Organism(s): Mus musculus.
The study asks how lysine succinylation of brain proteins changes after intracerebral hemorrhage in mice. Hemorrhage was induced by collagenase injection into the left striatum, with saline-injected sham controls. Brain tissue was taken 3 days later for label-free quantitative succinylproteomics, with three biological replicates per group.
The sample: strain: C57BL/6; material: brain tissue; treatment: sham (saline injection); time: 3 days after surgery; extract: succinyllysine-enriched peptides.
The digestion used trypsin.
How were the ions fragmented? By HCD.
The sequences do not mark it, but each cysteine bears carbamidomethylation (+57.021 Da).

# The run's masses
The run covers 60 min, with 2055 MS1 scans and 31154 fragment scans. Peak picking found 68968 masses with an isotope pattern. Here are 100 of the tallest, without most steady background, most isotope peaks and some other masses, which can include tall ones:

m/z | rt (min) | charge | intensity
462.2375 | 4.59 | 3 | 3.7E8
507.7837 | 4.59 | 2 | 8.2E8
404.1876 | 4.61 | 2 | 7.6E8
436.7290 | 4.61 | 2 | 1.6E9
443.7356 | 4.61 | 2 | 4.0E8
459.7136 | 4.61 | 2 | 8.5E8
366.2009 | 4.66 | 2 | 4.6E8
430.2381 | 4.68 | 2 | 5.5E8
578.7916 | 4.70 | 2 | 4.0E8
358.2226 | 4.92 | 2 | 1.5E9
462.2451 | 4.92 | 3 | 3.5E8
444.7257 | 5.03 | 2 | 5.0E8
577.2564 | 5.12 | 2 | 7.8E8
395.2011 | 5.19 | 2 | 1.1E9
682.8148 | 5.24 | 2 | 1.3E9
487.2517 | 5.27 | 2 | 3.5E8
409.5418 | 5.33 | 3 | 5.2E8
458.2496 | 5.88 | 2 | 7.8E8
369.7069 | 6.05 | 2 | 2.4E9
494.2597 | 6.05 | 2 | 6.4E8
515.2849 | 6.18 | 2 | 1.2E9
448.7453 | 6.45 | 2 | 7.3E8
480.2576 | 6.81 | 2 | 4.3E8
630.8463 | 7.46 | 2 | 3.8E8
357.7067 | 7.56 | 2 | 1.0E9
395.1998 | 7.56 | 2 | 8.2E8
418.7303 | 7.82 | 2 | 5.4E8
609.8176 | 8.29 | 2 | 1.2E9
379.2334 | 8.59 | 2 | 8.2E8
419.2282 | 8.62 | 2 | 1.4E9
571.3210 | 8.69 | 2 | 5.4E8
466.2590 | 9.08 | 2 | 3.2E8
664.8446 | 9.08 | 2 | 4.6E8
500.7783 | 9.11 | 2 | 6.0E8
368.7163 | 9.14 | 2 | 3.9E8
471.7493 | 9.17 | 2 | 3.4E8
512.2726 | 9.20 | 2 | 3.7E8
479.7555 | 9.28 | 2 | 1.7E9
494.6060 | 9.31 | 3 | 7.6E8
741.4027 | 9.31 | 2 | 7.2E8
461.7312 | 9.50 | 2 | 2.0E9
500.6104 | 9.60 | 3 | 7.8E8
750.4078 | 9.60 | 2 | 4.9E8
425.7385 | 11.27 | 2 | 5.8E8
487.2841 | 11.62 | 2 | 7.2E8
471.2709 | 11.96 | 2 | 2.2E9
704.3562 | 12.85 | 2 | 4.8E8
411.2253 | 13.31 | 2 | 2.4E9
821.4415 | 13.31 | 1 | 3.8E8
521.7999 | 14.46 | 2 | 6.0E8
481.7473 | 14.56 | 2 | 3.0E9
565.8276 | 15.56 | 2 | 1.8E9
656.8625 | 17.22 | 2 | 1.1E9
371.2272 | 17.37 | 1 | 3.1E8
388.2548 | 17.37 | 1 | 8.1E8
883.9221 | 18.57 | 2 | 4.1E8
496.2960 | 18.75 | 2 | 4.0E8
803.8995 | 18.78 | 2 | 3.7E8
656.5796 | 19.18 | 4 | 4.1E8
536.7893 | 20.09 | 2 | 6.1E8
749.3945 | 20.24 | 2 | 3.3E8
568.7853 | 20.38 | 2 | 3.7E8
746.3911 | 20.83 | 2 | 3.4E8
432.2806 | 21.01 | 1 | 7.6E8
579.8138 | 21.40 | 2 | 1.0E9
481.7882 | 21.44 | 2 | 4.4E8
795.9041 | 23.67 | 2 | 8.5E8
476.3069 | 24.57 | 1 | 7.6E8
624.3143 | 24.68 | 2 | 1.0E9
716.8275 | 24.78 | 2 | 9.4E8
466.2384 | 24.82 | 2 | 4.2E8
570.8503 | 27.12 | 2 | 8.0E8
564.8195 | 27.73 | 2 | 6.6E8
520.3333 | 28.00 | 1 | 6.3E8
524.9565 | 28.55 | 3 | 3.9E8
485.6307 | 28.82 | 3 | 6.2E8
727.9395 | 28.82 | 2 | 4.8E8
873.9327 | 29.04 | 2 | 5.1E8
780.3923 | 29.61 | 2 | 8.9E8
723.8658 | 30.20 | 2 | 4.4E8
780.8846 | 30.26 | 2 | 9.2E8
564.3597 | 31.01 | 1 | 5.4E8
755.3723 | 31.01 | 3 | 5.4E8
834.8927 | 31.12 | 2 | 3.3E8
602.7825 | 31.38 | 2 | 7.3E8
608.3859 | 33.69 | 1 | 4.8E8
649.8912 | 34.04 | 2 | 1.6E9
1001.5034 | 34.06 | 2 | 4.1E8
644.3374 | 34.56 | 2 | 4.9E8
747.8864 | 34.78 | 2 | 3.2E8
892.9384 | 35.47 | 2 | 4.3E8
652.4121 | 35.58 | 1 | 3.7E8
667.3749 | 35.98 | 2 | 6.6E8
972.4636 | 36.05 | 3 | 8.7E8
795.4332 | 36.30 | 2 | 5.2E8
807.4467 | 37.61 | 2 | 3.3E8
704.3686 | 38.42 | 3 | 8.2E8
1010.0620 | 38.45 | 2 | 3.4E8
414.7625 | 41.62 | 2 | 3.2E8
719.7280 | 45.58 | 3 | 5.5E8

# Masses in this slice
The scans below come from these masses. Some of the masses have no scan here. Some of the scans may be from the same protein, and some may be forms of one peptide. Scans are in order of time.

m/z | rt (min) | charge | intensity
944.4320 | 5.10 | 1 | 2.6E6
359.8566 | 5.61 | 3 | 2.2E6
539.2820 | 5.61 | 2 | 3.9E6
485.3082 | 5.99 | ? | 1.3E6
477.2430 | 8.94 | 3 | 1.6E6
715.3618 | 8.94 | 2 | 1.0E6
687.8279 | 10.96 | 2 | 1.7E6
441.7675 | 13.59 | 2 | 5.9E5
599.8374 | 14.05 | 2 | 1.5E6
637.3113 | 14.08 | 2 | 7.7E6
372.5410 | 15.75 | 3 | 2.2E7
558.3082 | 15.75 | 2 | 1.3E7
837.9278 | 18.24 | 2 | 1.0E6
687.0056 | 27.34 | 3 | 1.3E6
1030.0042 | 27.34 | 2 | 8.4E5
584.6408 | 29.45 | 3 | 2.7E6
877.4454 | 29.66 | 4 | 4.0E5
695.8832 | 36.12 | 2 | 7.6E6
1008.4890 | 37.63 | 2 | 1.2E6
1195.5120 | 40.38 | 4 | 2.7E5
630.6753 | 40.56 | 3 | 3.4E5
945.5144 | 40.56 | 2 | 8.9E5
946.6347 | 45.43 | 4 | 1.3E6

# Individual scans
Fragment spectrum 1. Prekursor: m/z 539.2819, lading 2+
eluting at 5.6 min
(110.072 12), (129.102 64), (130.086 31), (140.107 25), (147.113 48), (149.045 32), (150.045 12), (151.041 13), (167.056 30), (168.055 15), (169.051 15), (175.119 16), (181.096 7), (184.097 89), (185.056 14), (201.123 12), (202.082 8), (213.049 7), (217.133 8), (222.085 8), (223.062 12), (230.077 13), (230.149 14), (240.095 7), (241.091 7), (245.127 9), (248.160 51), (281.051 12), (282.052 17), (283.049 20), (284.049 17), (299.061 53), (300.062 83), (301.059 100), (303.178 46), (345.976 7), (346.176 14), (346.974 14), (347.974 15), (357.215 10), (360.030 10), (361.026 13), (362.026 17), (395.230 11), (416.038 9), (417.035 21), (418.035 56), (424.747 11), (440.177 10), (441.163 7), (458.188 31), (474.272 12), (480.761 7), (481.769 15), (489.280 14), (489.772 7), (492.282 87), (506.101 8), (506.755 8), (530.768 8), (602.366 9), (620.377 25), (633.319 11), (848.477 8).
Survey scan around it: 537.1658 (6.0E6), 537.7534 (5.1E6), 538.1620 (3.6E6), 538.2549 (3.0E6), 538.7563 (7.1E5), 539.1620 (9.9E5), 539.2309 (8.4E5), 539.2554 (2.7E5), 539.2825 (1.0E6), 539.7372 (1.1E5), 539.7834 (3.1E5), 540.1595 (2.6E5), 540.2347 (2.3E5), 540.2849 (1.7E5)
Match: DNK(succ)KPFTK - 99%
From: Short-chain specific acyl-CoA dehydrogenase, mitochondrial (Acads, Q07417)
Explained peaks: 129.102 y1-H2O, 130.086 y1-NH3, 147.113 y1, 202.082 a2, 213.049 b2-NH3, 230.077 b2, 230.149 y2-H2O, 248.160 y2, 346.176 int(PFT), 395.230 y3, 424.747 y6^2, 440.177 b3-H2O, 441.163 b3-NH3, 458.188 b3, 474.272 y4-H2O, 481.769 y7^2, 492.282 y4, 530.768 precursor-NH3^2, 602.366 y5-H2O, 620.377 y5

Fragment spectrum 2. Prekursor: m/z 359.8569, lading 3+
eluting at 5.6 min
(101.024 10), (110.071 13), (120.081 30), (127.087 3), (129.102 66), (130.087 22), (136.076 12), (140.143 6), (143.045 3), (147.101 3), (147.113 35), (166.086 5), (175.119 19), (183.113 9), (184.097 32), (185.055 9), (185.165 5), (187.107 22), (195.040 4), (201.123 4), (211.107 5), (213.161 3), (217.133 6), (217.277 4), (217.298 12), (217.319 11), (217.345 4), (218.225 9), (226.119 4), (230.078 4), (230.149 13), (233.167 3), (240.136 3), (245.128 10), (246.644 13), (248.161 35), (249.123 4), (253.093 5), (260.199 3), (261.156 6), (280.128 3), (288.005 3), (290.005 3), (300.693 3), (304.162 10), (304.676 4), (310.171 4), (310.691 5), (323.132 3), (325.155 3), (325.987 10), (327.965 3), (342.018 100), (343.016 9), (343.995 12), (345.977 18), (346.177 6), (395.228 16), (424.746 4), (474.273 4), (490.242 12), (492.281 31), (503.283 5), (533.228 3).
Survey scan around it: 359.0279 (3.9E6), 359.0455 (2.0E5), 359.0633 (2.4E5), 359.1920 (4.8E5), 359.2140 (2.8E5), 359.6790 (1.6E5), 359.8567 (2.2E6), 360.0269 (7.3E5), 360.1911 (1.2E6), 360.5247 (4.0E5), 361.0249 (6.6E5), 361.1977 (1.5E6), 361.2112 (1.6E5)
The same neutral mass as scan 1, at another charge and at about the same time. The peaks in common include scan 1's b2, y1, y2, y3, y4 and y6^2.
Match: DNK(succ)KPFTK - 80%; or DNKK(succ)PFTK - 20%
From: Short-chain specific acyl-CoA dehydrogenase, mitochondrial (Acads, Q07417)
Explained peaks (first sequence): 120.081 immonium F, 129.102 y1-H2O, 130.087 y1-NH3, 147.113 y1, 230.078 b2, 230.149 y2-H2O, 246.644 y4^2, 248.161 y2, 310.691 y5^2, 346.177 int(PFT), 395.228 y3, 424.746 y6^2, 474.273 y4-H2O, 492.281 y4

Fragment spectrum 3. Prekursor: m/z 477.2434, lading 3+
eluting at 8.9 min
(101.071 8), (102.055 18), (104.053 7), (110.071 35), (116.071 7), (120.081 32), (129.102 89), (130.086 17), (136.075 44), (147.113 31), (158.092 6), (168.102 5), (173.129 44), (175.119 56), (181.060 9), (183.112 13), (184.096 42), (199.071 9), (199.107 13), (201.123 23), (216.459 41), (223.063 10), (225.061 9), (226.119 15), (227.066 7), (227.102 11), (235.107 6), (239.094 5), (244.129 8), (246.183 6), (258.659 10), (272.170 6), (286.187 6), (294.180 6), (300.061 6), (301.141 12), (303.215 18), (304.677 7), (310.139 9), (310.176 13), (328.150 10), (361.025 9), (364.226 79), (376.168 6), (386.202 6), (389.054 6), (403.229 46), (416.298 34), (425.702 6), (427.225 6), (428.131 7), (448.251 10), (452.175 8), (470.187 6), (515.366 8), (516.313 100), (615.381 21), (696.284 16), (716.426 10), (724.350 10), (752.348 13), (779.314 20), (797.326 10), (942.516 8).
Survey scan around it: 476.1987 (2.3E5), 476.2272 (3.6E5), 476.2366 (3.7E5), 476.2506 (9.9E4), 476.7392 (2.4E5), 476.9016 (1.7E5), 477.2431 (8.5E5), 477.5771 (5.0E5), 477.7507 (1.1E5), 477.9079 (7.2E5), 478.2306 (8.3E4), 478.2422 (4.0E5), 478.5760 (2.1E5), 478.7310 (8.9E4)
Match: EDDKPETVIK(succ)R - 99%
From: GTP:AMP phosphotransferase AK3, mitochondrial (Ak3, Q9WTP7)
Explained peaks: 102.055 a1, 158.092 y1-NH3, 175.119 y1, 227.066 b2-H2O, 258.659 y3^2, 310.139 int(PET-H2O), 328.150 int(PET), 386.202 y2-NH3, 403.229 y2, 470.187 b4-H2O, 516.313 y3, 615.381 y4, 696.284 b6-H2O, 716.426 y5, 797.326 b7-H2O, 942.516 y7

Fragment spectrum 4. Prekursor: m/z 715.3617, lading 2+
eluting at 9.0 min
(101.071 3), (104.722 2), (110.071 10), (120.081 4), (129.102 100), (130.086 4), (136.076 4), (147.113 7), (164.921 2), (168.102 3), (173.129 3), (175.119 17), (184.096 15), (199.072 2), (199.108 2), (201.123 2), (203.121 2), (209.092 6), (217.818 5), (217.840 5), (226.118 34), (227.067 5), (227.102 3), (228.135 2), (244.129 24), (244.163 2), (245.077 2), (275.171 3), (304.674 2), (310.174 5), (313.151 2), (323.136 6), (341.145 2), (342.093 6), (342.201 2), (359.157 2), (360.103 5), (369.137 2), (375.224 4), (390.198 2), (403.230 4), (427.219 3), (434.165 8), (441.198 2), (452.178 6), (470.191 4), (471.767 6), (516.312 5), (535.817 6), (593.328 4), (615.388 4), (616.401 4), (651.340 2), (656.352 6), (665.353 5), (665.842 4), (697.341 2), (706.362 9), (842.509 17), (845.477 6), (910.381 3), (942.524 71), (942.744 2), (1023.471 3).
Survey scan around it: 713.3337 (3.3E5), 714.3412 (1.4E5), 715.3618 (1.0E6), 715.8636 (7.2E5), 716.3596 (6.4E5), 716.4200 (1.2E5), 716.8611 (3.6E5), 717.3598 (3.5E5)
Same neutral mass as scan 3, at another charge and at about the same time. Recurring here: scan 3's y1, y2, y3, y4 and y7.
Match: EDDKPETVIK(succ)R - 99%
From: GTP:AMP phosphotransferase AK3, mitochondrial (Ak3, Q9WTP7)
Explained peaks: 175.119 y1, 227.067 b2-H2O, 245.077 b2, 342.093 b3-H2O, 359.157 int(DDK), 360.103 b3, 403.230 y2, 427.219 int(PETV), 470.191 b4-H2O, 471.767 y7^2, 516.312 y3, 535.817 y8^2, 593.328 y9^2, 615.388 y4, 706.362 precursor-H2O^2, 845.477 y6, 942.524 y7

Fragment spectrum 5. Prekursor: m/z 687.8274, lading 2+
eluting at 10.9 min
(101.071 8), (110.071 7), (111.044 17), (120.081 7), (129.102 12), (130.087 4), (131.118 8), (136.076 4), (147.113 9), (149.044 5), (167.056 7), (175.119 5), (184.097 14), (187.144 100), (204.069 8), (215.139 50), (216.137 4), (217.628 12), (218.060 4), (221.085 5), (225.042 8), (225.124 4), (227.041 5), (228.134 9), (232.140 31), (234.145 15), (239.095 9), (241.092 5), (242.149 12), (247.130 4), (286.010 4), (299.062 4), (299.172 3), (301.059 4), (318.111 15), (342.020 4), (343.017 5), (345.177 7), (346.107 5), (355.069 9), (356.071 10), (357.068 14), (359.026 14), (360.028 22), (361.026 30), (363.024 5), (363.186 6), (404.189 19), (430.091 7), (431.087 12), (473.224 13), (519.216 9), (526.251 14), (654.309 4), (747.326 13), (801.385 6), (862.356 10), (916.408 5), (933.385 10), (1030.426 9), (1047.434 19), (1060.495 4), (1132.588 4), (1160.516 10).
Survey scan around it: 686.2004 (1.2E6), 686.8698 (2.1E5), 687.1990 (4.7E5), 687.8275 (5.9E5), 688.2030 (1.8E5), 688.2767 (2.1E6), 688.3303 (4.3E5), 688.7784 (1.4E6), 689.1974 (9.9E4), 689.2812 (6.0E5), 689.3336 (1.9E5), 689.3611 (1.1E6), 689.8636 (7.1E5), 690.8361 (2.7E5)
Match: TIINADK(succ)DGDGR - 99%
From: Calcineurin subunit B type 1 (Ppp3r1, Q63810)
Explained peaks: 175.119 y1, 187.144 a2, 215.139 b2, 232.140 y2, 299.172 int(INA), 404.189 y4, 519.216 y5, 747.326 y6, 862.356 y7, 933.385 y8, 1047.434 y9, 1160.516 y10

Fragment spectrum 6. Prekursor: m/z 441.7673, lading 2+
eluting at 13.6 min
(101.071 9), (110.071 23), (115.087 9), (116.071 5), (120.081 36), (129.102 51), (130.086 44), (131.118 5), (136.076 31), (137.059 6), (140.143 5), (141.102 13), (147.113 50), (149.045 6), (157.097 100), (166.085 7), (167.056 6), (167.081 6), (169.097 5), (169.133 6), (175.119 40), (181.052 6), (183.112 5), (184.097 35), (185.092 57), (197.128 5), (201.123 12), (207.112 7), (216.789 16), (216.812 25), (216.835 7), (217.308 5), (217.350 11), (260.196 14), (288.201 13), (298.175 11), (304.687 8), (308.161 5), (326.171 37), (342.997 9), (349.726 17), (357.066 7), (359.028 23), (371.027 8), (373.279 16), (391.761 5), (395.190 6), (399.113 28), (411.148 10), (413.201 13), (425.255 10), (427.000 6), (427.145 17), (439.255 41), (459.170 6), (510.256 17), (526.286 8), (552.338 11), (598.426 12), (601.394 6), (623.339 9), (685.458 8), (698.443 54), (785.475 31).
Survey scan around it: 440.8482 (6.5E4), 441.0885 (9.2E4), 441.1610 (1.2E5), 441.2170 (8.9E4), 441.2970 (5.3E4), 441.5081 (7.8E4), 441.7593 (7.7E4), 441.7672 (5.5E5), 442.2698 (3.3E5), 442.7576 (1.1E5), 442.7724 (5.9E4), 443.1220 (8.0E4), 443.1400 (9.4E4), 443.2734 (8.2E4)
Match: PSPK(succ)LLK - 90%
From: Alpha-tubulin N-acetyltransferase 1 (Atat1, Q8K341)
Explained peaks: 129.102 y1-H2O, 130.086 y1-NH3, 147.113 y1, 157.097 a2, 167.081 b2-H2O, 185.092 b2, 260.196 y2, 349.726 y5^2, 373.279 y3, 395.190 int(SPK(succ)-H2O), 413.201 int(SPK(succ)), 439.255 int(PK(succ)L), 510.256 b4, 526.286 int(SPK(succ)L), 552.338 int(PK(succ)LL), 601.394 y4, 623.339 b5, 698.443 y5, 785.475 y6

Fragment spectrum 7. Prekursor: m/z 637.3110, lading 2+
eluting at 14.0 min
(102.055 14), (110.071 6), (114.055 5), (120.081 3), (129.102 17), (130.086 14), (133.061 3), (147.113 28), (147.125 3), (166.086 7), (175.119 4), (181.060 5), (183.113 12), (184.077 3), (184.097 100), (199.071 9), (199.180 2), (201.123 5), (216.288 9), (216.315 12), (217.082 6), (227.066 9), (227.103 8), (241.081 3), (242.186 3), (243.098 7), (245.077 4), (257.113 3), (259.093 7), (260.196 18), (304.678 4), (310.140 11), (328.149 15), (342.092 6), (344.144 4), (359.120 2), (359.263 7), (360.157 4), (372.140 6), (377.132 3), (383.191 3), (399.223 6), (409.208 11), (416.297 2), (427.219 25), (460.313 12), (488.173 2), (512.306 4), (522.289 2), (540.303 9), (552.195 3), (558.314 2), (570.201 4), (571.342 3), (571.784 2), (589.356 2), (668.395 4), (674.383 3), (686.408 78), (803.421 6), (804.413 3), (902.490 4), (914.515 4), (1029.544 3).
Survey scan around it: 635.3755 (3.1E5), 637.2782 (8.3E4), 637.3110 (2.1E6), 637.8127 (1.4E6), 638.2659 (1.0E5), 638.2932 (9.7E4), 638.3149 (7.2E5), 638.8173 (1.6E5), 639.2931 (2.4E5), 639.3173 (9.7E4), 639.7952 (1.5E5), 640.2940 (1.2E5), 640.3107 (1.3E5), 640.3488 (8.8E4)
Match: EDDK(succ)PETVIK - 99%
From: GTP:AMP phosphotransferase AK3, mitochondrial (Ak3, Q9WTP7)
Explained peaks: 102.055 a1, 129.102 y1-H2O, 130.086 y1-NH3, 147.113 y1, 217.082 a2, 227.066 b2-H2O, 242.186 y2-H2O, 245.077 b2, 260.196 y2, 310.140 int(PET-H2O), 328.149 int(PET), 342.092 b3-H2O, 359.263 y3, 427.219 int(PETV), 460.313 y4, 540.303 int(PETVI), 570.201 b4-H2O, 571.342 y5-H2O, 589.356 y5, 668.395 y6-H2O, 686.408 y6, 914.515 y7, 1029.544 y8

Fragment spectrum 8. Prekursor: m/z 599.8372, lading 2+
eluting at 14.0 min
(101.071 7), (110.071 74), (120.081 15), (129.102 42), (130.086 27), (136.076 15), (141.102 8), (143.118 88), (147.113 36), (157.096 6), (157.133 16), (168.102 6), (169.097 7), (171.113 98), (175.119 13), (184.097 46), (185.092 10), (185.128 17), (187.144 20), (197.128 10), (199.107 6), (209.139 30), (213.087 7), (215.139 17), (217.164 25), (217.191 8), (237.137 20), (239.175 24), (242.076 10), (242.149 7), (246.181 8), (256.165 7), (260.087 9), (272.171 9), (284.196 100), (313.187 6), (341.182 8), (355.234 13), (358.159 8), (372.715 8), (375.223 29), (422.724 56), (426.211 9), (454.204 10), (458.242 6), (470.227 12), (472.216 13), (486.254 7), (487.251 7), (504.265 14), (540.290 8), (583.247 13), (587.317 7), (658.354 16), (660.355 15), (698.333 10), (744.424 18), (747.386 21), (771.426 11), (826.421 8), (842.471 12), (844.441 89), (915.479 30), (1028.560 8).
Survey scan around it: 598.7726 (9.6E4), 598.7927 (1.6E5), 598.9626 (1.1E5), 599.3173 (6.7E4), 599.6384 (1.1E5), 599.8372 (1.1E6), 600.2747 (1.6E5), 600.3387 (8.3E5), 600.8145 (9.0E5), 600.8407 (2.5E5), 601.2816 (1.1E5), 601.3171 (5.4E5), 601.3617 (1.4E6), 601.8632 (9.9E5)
Match: AVIAPSGVEK(succ)K - 99%
From: NADH dehydrogenase [ubiquinone] 1 beta subcomplex subunit 11, mitochondrial (Ndufb11, O09111)
Explained peaks: 129.102 y1-H2O, 130.086 y1-NH3, 141.102 int(AP-CO), 143.118 a2, 147.113 y1, 157.096 int(GV), 157.133 int(IA-CO), 169.097 int(AP), 171.113 b2, 185.092 int(PS), 185.128 int(IA), 284.196 b3, 341.182 int(PSGV), 355.234 b4, 358.159 int(EK(succ)), 375.223 y2, 422.724 y7^2, 458.242 y8^2, 470.227 int(PSGVE), 486.254 y3-H2O, 504.265 y3, 660.355 y5, 698.333 int(PSGVEK(succ)), 747.386 y6, 844.441 y7, 915.479 y8, 1028.560 y9

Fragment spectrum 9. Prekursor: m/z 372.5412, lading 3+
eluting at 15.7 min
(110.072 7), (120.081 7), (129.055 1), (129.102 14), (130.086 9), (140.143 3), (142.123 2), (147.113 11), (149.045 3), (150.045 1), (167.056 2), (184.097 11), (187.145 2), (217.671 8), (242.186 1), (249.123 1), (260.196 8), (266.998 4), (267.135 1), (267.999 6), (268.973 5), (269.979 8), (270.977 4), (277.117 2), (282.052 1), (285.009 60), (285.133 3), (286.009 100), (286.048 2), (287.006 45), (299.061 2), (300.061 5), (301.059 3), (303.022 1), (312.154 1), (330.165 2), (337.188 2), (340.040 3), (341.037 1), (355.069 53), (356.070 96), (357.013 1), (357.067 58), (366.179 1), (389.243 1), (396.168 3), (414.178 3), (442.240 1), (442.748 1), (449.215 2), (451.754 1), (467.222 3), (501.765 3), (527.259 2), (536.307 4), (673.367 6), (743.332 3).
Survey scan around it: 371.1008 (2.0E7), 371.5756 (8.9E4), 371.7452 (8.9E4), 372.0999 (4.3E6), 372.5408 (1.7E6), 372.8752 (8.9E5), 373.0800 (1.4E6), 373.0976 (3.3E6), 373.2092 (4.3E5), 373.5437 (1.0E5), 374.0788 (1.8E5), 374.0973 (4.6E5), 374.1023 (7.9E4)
Match: ITK(succ)HFELK - 90%
From: GTP:AMP phosphotransferase AK3, mitochondrial (Ak3, Q9WTP7)
Explained peaks: 110.072 immonium H, 120.081 immonium F, 129.102 y1-H2O, 130.086 y1-NH3, 147.113 y1, 187.145 a2, 242.186 y2-H2O, 260.196 y2, 337.188 y5^2, 389.243 y3, 442.240 y6-H2O^2, 501.765 y7^2, 536.307 y4, 673.367 y5

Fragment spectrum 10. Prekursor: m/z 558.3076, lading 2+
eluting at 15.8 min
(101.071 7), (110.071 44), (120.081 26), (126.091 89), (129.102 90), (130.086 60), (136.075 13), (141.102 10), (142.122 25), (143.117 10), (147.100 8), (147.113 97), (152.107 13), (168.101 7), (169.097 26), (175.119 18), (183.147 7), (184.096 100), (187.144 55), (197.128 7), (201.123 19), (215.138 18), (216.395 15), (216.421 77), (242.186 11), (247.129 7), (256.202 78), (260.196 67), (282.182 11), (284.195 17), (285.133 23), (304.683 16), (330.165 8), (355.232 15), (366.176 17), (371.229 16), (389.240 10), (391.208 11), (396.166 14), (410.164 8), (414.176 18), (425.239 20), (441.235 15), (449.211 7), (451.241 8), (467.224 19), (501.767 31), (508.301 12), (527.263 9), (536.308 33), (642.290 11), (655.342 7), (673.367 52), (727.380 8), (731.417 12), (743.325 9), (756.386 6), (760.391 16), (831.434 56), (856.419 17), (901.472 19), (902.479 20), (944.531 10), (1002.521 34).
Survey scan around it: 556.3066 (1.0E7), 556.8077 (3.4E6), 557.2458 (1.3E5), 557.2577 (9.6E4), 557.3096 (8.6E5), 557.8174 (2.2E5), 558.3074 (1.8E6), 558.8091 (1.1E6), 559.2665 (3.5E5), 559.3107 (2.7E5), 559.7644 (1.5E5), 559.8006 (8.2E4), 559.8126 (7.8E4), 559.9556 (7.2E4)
Same neutral mass as scan 9, in a different charge state and at about the same time. Recurring here: scan 9's y1, y2, y3, y4, y5 and y7^2.
Match: ITK(succ)HFELK - 99%
From: GTP:AMP phosphotransferase AK3, mitochondrial (Ak3, Q9WTP7)
Explained peaks: 110.071 immonium H, 120.081 immonium F, 129.102 y1-H2O, 130.086 y1-NH3, 147.113 y1, 187.144 a2, 197.128 b2-H2O, 215.138 b2, 242.186 y2-H2O, 260.196 y2, 371.229 y3-H2O, 389.240 y3, 396.166 int(HFE-H2O), 414.176 int(HFE), 425.239 b3-H2O, 449.211 int(TK(succ)H-H2O), 451.241 y6^2, 467.224 int(TK(succ)H), 501.767 y7^2, 527.263 int(HFEL), 536.308 y4, 642.290 int(K(succ)HFE), 673.367 y5, 727.380 b5, 856.419 b6, 901.472 y6, 902.479 y6 isotope, 1002.521 y7

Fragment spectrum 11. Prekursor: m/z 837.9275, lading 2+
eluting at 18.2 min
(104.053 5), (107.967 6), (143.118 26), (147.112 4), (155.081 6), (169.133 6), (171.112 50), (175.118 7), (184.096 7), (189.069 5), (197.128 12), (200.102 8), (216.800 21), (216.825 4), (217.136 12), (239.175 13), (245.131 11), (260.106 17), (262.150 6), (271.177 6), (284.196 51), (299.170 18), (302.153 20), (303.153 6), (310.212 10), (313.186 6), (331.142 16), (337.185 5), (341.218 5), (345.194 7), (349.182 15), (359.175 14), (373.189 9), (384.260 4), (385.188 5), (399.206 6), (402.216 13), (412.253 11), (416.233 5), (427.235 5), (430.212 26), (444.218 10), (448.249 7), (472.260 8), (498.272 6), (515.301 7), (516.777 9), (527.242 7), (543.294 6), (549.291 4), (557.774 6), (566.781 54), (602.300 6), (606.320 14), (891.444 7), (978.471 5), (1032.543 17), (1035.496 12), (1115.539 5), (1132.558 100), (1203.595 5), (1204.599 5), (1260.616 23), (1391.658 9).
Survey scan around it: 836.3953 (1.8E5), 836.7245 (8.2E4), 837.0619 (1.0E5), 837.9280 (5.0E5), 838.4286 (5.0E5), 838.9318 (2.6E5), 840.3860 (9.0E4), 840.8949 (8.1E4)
Match: AVIMGAPGSGK(succ)GTVSSR - 99%
From: GTP:AMP phosphotransferase AK3, mitochondrial (Ak3, Q9WTP7)
Explained peaks: 104.053 immonium M, 143.118 a2, 155.081 int(PG), 171.112 b2, 175.118 y1, 189.069 int(MG), 217.136 int(IM-CO), 245.131 int(IM), 260.106 int(MGA), 262.150 y2, 284.196 b3, 302.153 int(IMG), 349.182 y3, 373.189 int(IMGA), 448.249 y4, 472.260 b5, 515.301 a6, 527.242 int(PGSGK(succ)), 543.294 b6, 549.291 y5, 557.774 y11-H2O^2, 566.781 y11^2, 602.300 y12^2, 606.320 y6, 891.444 y8, 978.471 y9, 1035.496 y10, 1115.539 y11-NH3, 1132.558 y11, 1203.595 y12, 1204.599 y12 isotope, 1260.616 y13, 1391.658 y14

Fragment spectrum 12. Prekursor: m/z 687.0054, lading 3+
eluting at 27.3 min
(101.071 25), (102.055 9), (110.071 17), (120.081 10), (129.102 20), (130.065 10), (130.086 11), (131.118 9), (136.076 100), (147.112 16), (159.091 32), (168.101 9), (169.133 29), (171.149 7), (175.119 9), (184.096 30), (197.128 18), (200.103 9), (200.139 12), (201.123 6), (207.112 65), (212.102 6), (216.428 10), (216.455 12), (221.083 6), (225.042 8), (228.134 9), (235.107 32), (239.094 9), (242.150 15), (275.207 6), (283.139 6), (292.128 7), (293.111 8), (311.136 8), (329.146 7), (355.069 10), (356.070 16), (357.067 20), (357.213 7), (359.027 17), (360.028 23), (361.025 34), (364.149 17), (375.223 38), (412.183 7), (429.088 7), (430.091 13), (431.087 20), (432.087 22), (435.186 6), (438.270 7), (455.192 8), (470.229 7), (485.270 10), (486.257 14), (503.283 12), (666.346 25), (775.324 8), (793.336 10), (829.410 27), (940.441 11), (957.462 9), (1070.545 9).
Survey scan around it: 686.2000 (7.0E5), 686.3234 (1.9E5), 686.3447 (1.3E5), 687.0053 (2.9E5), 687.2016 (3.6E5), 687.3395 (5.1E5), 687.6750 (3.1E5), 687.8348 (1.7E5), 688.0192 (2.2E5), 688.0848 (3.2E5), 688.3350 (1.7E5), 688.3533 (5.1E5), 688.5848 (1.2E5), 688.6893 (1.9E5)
Match: AYEAQTEPVLQYYQK(succ)K - 99%
From: GTP:AMP phosphotransferase AK3, mitochondrial (Ak3, Q9WTP7)
Explained peaks: 101.071 immonium Q, 102.055 immonium E, 129.102 y1-H2O, 130.086 y1-NH3, 136.076 immonium Y, 147.112 y1, 169.133 int(PV-CO), 197.128 int(PV), 200.103 int(AQ), 207.112 a2, 235.107 b2, 242.150 int(LQ), 292.128 int(QY), 293.111 int(YE), 311.136 int(EAQ-H2O), 329.146 int(EAQ), 357.213 y2-H2O, 364.149 b3, 375.223 y2, 435.186 b4, 438.270 int(PVLQ), 455.192 int(QYY), 485.270 y3-H2O, 486.257 y3-NH3, 503.283 y3, 666.346 y4, 775.324 b7-H2O, 793.336 b7, 829.410 y5, 940.441 y6-NH3, 957.462 y6, 1070.545 y7

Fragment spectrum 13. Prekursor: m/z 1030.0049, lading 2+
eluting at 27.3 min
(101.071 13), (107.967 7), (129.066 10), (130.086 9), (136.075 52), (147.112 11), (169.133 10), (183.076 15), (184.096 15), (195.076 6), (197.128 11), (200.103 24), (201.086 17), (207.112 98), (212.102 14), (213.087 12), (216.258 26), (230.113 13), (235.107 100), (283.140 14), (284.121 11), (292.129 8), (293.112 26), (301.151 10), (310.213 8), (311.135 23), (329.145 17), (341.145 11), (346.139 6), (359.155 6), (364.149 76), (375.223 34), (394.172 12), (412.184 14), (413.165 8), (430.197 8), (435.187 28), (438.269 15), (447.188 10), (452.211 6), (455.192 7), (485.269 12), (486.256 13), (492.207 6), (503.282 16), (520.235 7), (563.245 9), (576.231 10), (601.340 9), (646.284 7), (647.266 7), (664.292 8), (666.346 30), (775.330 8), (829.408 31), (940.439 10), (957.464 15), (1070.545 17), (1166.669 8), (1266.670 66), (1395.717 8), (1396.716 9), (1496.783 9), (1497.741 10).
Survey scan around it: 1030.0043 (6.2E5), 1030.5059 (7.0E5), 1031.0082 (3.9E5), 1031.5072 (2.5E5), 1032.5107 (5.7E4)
The same neutral mass as scan 12, in a different charge state and at about the same time. The peaks in common include that scan's b4, y1, y2, y3, y4, y5, y6 and y7.
Match: AYEAQTEPVLQYYQK(succ)K - 99%
From: GTP:AMP phosphotransferase AK3, mitochondrial (Ak3, Q9WTP7)
Explained peaks: 101.071 immonium Q, 130.086 y1-NH3, 136.075 immonium Y, 147.112 y1, 169.133 int(PV-CO), 183.076 int(EA-H2O), 197.128 int(PV), 200.103 int(AQ), 201.086 int(EA), 207.112 a2, 212.102 int(QT-H2O), 230.113 int(QT), 235.107 b2, 283.140 int(AQT-H2O), 292.129 int(QY), 293.112 int(YE), 301.151 int(AQT), 310.213 int(PVL), 311.135 int(EAQ-H2O), 329.145 int(EAQ), 341.145 int(QTE-H2O), 346.139 b3-H2O, 359.155 int(QTE), 364.149 b3, 375.223 y2, 435.187 b4, 438.269 int(PVLQ), 455.192 int(QYY), 485.269 y3-H2O, 486.256 y3-NH3, 492.207 int(YEAQ), 503.282 y3, 563.245 b5, 646.284 b6-H2O, 647.266 b6-NH3, 664.292 b6, 666.346 y4, 775.330 b7-H2O, 829.408 y5, 940.439 y6-NH3, 957.464 y6, 1070.545 y7, 1266.670 y9, 1395.717 y10, 1396.716 y10 isotope

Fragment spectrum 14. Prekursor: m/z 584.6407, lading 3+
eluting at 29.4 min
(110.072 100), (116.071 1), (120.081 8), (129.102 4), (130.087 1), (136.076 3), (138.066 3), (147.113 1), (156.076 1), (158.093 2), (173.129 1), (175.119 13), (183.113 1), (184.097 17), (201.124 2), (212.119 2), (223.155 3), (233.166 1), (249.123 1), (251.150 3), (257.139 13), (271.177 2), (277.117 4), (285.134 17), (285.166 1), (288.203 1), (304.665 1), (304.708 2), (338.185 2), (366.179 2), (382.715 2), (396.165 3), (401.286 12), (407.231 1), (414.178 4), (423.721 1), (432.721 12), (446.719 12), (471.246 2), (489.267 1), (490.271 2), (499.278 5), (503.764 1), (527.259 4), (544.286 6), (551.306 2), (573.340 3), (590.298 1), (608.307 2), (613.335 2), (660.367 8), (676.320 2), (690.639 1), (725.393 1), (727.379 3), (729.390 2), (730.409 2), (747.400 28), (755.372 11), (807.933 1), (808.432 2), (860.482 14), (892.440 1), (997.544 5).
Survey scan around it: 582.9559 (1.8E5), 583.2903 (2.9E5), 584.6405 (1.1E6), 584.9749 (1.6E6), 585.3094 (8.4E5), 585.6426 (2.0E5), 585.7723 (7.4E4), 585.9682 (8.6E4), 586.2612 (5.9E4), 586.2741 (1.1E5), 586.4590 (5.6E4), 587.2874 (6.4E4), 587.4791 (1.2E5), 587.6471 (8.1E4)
Match: HFELK(succ)HLSSGDLLR - 99%
From: GTP:AMP phosphotransferase AK3, mitochondrial (Ak3, Q9WTP7)
Explained peaks: 110.072 immonium H, 120.081 immonium F, 158.093 y1-NH3, 173.129 int(LS-CO), 175.119 y1, 183.113 int(LS-H2O), 201.124 int(LS), 223.155 int(HL-CO), 249.123 int(FE-CO), 251.150 int(HL), 257.139 a2, 271.177 y2-NH3, 277.117 int(FE), 285.134 b2, 288.203 y2, 338.185 int(HLS), 366.179 int(K(succ)H), 396.165 b3-H2O, 401.286 y3, 414.178 b3, 446.719 b6^2, 471.246 int(ELK(succ)), 490.271 y9-H2O^2, 499.278 y9^2, 527.259 b4, 573.340 y5, 590.298 b9^2, 608.307 int(ELK(succ)H), 613.335 y10^2, 660.367 y6, 676.320 b11^2, 725.393 y12-H2O^2, 727.379 a5, 729.390 y7-H2O, 747.400 y7, 755.372 b5, 807.933 y13^2, 860.482 y8, 892.440 b6, 997.544 y9

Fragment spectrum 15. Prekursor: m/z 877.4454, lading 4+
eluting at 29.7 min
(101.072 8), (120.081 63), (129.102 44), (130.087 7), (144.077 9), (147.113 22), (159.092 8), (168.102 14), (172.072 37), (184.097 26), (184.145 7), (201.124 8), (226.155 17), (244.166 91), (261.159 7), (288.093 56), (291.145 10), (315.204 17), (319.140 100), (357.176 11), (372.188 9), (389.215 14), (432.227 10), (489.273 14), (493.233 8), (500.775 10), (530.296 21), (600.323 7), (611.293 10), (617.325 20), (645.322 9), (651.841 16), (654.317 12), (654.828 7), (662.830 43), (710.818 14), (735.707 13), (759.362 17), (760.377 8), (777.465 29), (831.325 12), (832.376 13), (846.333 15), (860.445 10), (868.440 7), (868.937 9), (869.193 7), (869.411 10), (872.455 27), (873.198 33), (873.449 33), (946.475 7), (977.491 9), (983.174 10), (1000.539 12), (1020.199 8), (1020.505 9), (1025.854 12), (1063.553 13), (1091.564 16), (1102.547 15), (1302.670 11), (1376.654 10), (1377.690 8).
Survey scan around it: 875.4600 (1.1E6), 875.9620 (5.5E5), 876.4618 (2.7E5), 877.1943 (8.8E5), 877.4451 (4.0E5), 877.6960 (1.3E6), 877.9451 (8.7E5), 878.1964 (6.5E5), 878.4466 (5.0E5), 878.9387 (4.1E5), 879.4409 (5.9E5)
Match: unidentified

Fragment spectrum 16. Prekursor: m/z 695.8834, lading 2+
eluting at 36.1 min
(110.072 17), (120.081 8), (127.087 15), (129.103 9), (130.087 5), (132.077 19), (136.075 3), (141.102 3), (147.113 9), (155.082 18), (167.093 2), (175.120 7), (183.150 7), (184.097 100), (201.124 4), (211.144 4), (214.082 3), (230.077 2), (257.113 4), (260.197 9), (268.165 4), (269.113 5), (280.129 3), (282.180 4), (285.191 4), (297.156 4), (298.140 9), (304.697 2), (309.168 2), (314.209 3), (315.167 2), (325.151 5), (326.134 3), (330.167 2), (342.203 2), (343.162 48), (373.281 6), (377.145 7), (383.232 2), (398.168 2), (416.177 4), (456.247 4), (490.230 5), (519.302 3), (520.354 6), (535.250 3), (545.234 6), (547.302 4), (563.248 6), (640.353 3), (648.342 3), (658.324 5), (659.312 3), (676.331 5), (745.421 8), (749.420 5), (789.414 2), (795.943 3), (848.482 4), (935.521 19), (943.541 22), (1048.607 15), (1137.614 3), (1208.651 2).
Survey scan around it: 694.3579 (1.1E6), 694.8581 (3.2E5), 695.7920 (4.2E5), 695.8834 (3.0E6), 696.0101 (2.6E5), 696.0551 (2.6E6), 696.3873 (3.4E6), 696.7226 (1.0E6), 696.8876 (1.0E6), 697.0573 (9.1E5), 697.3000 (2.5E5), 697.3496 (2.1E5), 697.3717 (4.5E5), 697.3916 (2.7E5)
Match: K(succ)NLAYVDNILK - 85%
From: Serine/threonine-protein kinase N2 (Pkn2, Q8BWW9)
Explained peaks: 129.103 y1-H2O, 130.087 y1-NH3, 136.075 immonium Y, 147.113 y1, 201.124 a1, 260.197 y2, 315.167 a2, 325.151 b2-H2O, 326.134 b2-NH3, 343.162 b2, 373.281 y3, 456.247 b3, 789.414 b6, 935.521 y8, 1048.607 y9

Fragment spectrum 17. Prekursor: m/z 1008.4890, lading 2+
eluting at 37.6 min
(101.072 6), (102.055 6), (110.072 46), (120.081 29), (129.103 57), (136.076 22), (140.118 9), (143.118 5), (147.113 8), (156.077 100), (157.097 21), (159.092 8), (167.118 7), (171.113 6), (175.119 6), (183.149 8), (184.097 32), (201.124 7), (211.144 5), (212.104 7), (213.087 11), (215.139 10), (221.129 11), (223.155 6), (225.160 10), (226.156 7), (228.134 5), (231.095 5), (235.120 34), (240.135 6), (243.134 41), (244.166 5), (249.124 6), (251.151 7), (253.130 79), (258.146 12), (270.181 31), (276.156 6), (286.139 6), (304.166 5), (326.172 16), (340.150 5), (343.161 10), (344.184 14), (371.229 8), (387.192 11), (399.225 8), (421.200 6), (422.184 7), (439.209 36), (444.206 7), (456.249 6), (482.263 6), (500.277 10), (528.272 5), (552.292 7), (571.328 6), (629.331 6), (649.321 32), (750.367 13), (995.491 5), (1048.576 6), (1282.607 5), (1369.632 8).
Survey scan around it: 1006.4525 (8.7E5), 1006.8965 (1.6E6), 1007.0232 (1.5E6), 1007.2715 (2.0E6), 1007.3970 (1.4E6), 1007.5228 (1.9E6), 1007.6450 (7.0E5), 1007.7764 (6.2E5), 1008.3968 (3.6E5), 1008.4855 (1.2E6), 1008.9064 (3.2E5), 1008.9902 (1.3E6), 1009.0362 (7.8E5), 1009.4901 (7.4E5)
Match: GVLETFSGTETNK(succ)IWPH - 90%
From: GTP:AMP phosphotransferase AK3, mitochondrial (Ak3, Q9WTP7)
Explained peaks: 102.055 immonium E, 110.072 immonium H, 120.081 immonium F, 129.103 a2, 156.077 y1, 157.097 b2, 159.092 immonium W, 215.139 int(LE-CO), 221.129 int(TF-CO), 235.120 y2-H2O, 243.134 int(LE), 249.124 int(TF), 253.130 y2, 270.181 b3, 326.172 int(LET-H2O), 343.161 int(NK(succ)), 344.184 int(LET), 371.229 a4, 399.225 b4, 421.200 y3-H2O, 439.209 y3, 444.206 int(TNK(succ)), 482.263 b5-H2O, 500.277 b5, 552.292 y4, 629.331 b6-H2O, 995.491 y7, 1282.607 y10, 1369.632 y11

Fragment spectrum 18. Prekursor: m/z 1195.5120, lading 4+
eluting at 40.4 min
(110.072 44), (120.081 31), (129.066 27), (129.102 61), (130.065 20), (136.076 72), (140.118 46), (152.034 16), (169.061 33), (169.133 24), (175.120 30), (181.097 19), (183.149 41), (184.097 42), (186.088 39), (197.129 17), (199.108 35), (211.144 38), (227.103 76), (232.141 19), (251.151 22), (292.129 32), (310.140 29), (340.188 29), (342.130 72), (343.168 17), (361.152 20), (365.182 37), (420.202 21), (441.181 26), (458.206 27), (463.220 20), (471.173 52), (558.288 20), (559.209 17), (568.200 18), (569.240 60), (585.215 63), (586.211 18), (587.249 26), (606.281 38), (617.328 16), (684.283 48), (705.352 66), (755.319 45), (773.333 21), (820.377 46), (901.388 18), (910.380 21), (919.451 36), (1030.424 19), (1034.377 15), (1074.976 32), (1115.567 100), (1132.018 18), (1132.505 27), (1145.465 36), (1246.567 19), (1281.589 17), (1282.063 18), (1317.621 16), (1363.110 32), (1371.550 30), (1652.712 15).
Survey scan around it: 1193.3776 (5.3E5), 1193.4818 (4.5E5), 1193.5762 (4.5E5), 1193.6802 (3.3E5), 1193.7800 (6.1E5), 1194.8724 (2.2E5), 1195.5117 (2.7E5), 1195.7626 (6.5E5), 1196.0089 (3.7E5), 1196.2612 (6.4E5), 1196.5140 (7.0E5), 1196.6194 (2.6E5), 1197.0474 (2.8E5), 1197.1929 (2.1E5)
Match: EPTMQWQEDPEPEDENVYAK(succ)NPDFHGYDSDPVVDVWNMR - 99%
From: NADH dehydrogenase [ubiquinone] 1 beta subcomplex subunit 11, mitochondrial (Ndufb11, O09111)
Explained peaks: 110.072 immonium H, 120.081 immonium F, 136.076 immonium Y, 169.133 int(PV-CO), 175.120 y1, 197.129 int(PV), 199.108 a2, 227.103 b2, 310.140 b3-H2O, 342.130 int(EDP), 361.152 int(TMQ), 420.202 y3, 441.181 b4-H2O, 458.206 int(PTMQ), 463.220 int(YAK(succ)), 471.173 int(EDPE), 558.288 y9^2, 569.240 b5-H2O, 585.215 int(PEDEN), 587.249 b5, 606.281 y4, 684.283 int(PEDENV), 705.352 y5, 755.319 b6-H2O, 773.333 b6, 820.377 y6, 901.388 b7, 919.451 y7, 1030.424 b8, 1074.976 y18^2, 1115.567 y9, 1145.465 b9, 1281.589 y21^2, 1317.621 y11, 1363.110 y22^2, 1371.550 b11, 1652.712 y14

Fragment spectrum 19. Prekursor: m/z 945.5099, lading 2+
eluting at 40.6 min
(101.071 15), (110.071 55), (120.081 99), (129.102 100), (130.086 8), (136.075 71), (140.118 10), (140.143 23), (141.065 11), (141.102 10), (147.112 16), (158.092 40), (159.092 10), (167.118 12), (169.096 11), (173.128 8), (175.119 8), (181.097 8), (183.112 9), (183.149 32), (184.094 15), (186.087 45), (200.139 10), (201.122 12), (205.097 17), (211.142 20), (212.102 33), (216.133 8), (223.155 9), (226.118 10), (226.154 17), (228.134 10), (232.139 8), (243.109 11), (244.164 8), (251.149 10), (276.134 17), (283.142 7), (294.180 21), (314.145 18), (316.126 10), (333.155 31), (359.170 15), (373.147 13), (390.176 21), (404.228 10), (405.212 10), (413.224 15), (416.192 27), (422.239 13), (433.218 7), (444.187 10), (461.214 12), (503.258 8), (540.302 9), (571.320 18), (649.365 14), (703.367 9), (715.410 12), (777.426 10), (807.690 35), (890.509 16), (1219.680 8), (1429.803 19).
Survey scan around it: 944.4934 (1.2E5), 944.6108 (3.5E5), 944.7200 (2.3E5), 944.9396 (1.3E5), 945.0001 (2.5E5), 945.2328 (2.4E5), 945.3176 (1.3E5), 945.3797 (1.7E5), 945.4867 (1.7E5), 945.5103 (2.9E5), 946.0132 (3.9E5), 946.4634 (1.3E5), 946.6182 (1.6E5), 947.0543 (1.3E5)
Match: NAFGAPLTK(succ)LQNIQFK - 99%
From: Short-chain specific acyl-CoA dehydrogenase, mitochondrial (Acads, Q07417)
Explained peaks: 101.071 immonium Q, 120.081 immonium F, 129.102 y1-H2O, 130.086 y1-NH3, 147.112 y1, 158.092 a2, 186.087 b2, 226.118 int(GAP), 276.134 int(AFG), 294.180 y2, 316.126 b3-NH3, 333.155 b3, 373.147 b4-NH3, 390.176 b4, 404.228 y3-H2O, 405.212 y3-NH3, 422.239 y3, 433.218 a5, 444.187 b5-NH3, 461.214 b5, 503.258 int(NIQF), 540.302 int(PLTK(succ)), 649.365 y5, 715.410 y11^2, 777.426 y6, 890.509 y7, 1429.803 y11

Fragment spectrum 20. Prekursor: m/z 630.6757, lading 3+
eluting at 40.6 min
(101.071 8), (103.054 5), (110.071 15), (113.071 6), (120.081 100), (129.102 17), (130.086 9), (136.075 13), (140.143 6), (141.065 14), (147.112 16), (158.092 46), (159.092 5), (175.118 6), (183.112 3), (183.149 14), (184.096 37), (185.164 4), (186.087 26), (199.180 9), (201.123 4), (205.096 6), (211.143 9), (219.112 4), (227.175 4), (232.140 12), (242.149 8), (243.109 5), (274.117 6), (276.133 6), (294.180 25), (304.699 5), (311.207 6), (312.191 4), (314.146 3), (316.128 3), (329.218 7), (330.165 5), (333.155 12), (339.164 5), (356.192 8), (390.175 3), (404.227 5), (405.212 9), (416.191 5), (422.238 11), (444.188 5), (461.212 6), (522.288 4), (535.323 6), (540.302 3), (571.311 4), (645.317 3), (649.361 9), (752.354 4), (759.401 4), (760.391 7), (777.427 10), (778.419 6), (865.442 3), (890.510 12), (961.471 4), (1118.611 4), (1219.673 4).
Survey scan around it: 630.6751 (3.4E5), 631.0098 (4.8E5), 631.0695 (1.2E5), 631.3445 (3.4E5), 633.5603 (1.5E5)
The same neutral mass as scan 19, in a different charge state and at about the same time. Shared peaks include scan 19's b4, b5, y1, y2, y3, y5, y6 and y7.
Match: NAFGAPLTK(succ)LQNIQFK - 99%
From: Short-chain specific acyl-CoA dehydrogenase, mitochondrial (Acads, Q07417)
Explained peaks: 101.071 immonium Q, 120.081 immonium F, 129.102 y1-H2O, 130.086 y1-NH3, 147.112 y1, 158.092 a2, 183.149 int(PL-CO), 186.087 b2, 205.096 int(FG), 211.143 int(PL), 219.112 int(AF), 242.149 int(LQ), 243.109 int(QN), 276.133 int(QF), 294.180 y2, 312.191 int(PLT), 316.128 b3-NH3, 330.165 int(TK(succ)), 333.155 b3, 356.192 int(LQN), 390.175 b4, 404.227 y3-H2O, 405.212 y3-NH3, 422.238 y3, 444.188 b5-NH3, 461.212 b5, 535.323 y4, 540.302 int(PLTK(succ)), 649.361 y5, 760.391 y6-NH3, 777.427 y6, 890.510 y7, 1118.611 y8, 1219.673 y9

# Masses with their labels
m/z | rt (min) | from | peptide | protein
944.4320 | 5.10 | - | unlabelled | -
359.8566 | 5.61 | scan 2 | DNK(succ)KPFTK (site uncertain) | Acads
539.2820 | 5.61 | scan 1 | DNK(succ)KPFTK | Acads
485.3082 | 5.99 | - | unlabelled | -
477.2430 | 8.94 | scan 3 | EDDKPETVIK(succ)R | Ak3
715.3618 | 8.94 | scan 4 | EDDKPETVIK(succ)R | Ak3
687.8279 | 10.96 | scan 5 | TIINADK(succ)DGDGR | Ppp3r1
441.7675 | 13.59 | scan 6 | PSPK(succ)LLK | Atat1
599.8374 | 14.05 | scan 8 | AVIAPSGVEK(succ)K | Ndufb11
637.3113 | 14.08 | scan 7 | EDDK(succ)PETVIK | Ak3
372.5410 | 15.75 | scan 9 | ITK(succ)HFELK | Ak3
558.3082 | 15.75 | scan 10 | ITK(succ)HFELK | Ak3
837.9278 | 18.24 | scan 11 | AVIMGAPGSGK(succ)GTVSSR | Ak3
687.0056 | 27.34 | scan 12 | AYEAQTEPVLQYYQK(succ)K | Ak3
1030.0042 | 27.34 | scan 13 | AYEAQTEPVLQYYQK(succ)K | Ak3
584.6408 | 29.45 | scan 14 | HFELK(succ)HLSSGDLLR | Ak3
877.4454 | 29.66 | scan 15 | unlabelled | -
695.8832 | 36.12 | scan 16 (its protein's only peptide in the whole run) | K(succ)NLAYVDNILK | Pkn2 (rests on one peptide)
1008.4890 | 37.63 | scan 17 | GVLETFSGTETNK(succ)IWPH | Ak3
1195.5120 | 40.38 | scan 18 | EPTMQWQEDPEPEDENVYAK(succ)NPDFHGYDSDPVVDVWNMR | Ndufb11
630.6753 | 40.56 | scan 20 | NAFGAPLTK(succ)LQNIQFK | Acads
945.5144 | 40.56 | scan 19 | NAFGAPLTK(succ)LQNIQFK | Acads
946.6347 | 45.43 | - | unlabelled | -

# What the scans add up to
- Scans 1, 2, 19 and 20: 2 peptides of Short-chain specific acyl-CoA dehydrogenase, mitochondrial (Acads, Q07417). These scans cover residues 298-313 and 336-343 of its 412 residues.
- Scans 3, 4, 7, 9, 10, 11, 12, 13, 14 and 17: 7 peptides of GTP:AMP phosphotransferase AK3, mitochondrial (Ak3, Q9WTP7). These scans cover residues 10-43, 162-172 and 175-207 of its 227 residues.
- Scans 8 and 18: 2 peptides of NADH dehydrogenase [ubiquinone] 1 beta subcomplex subunit 11, mitochondrial (Ndufb11, O09111). These scans cover residues 34-44 and 48-86 of its 151 residues.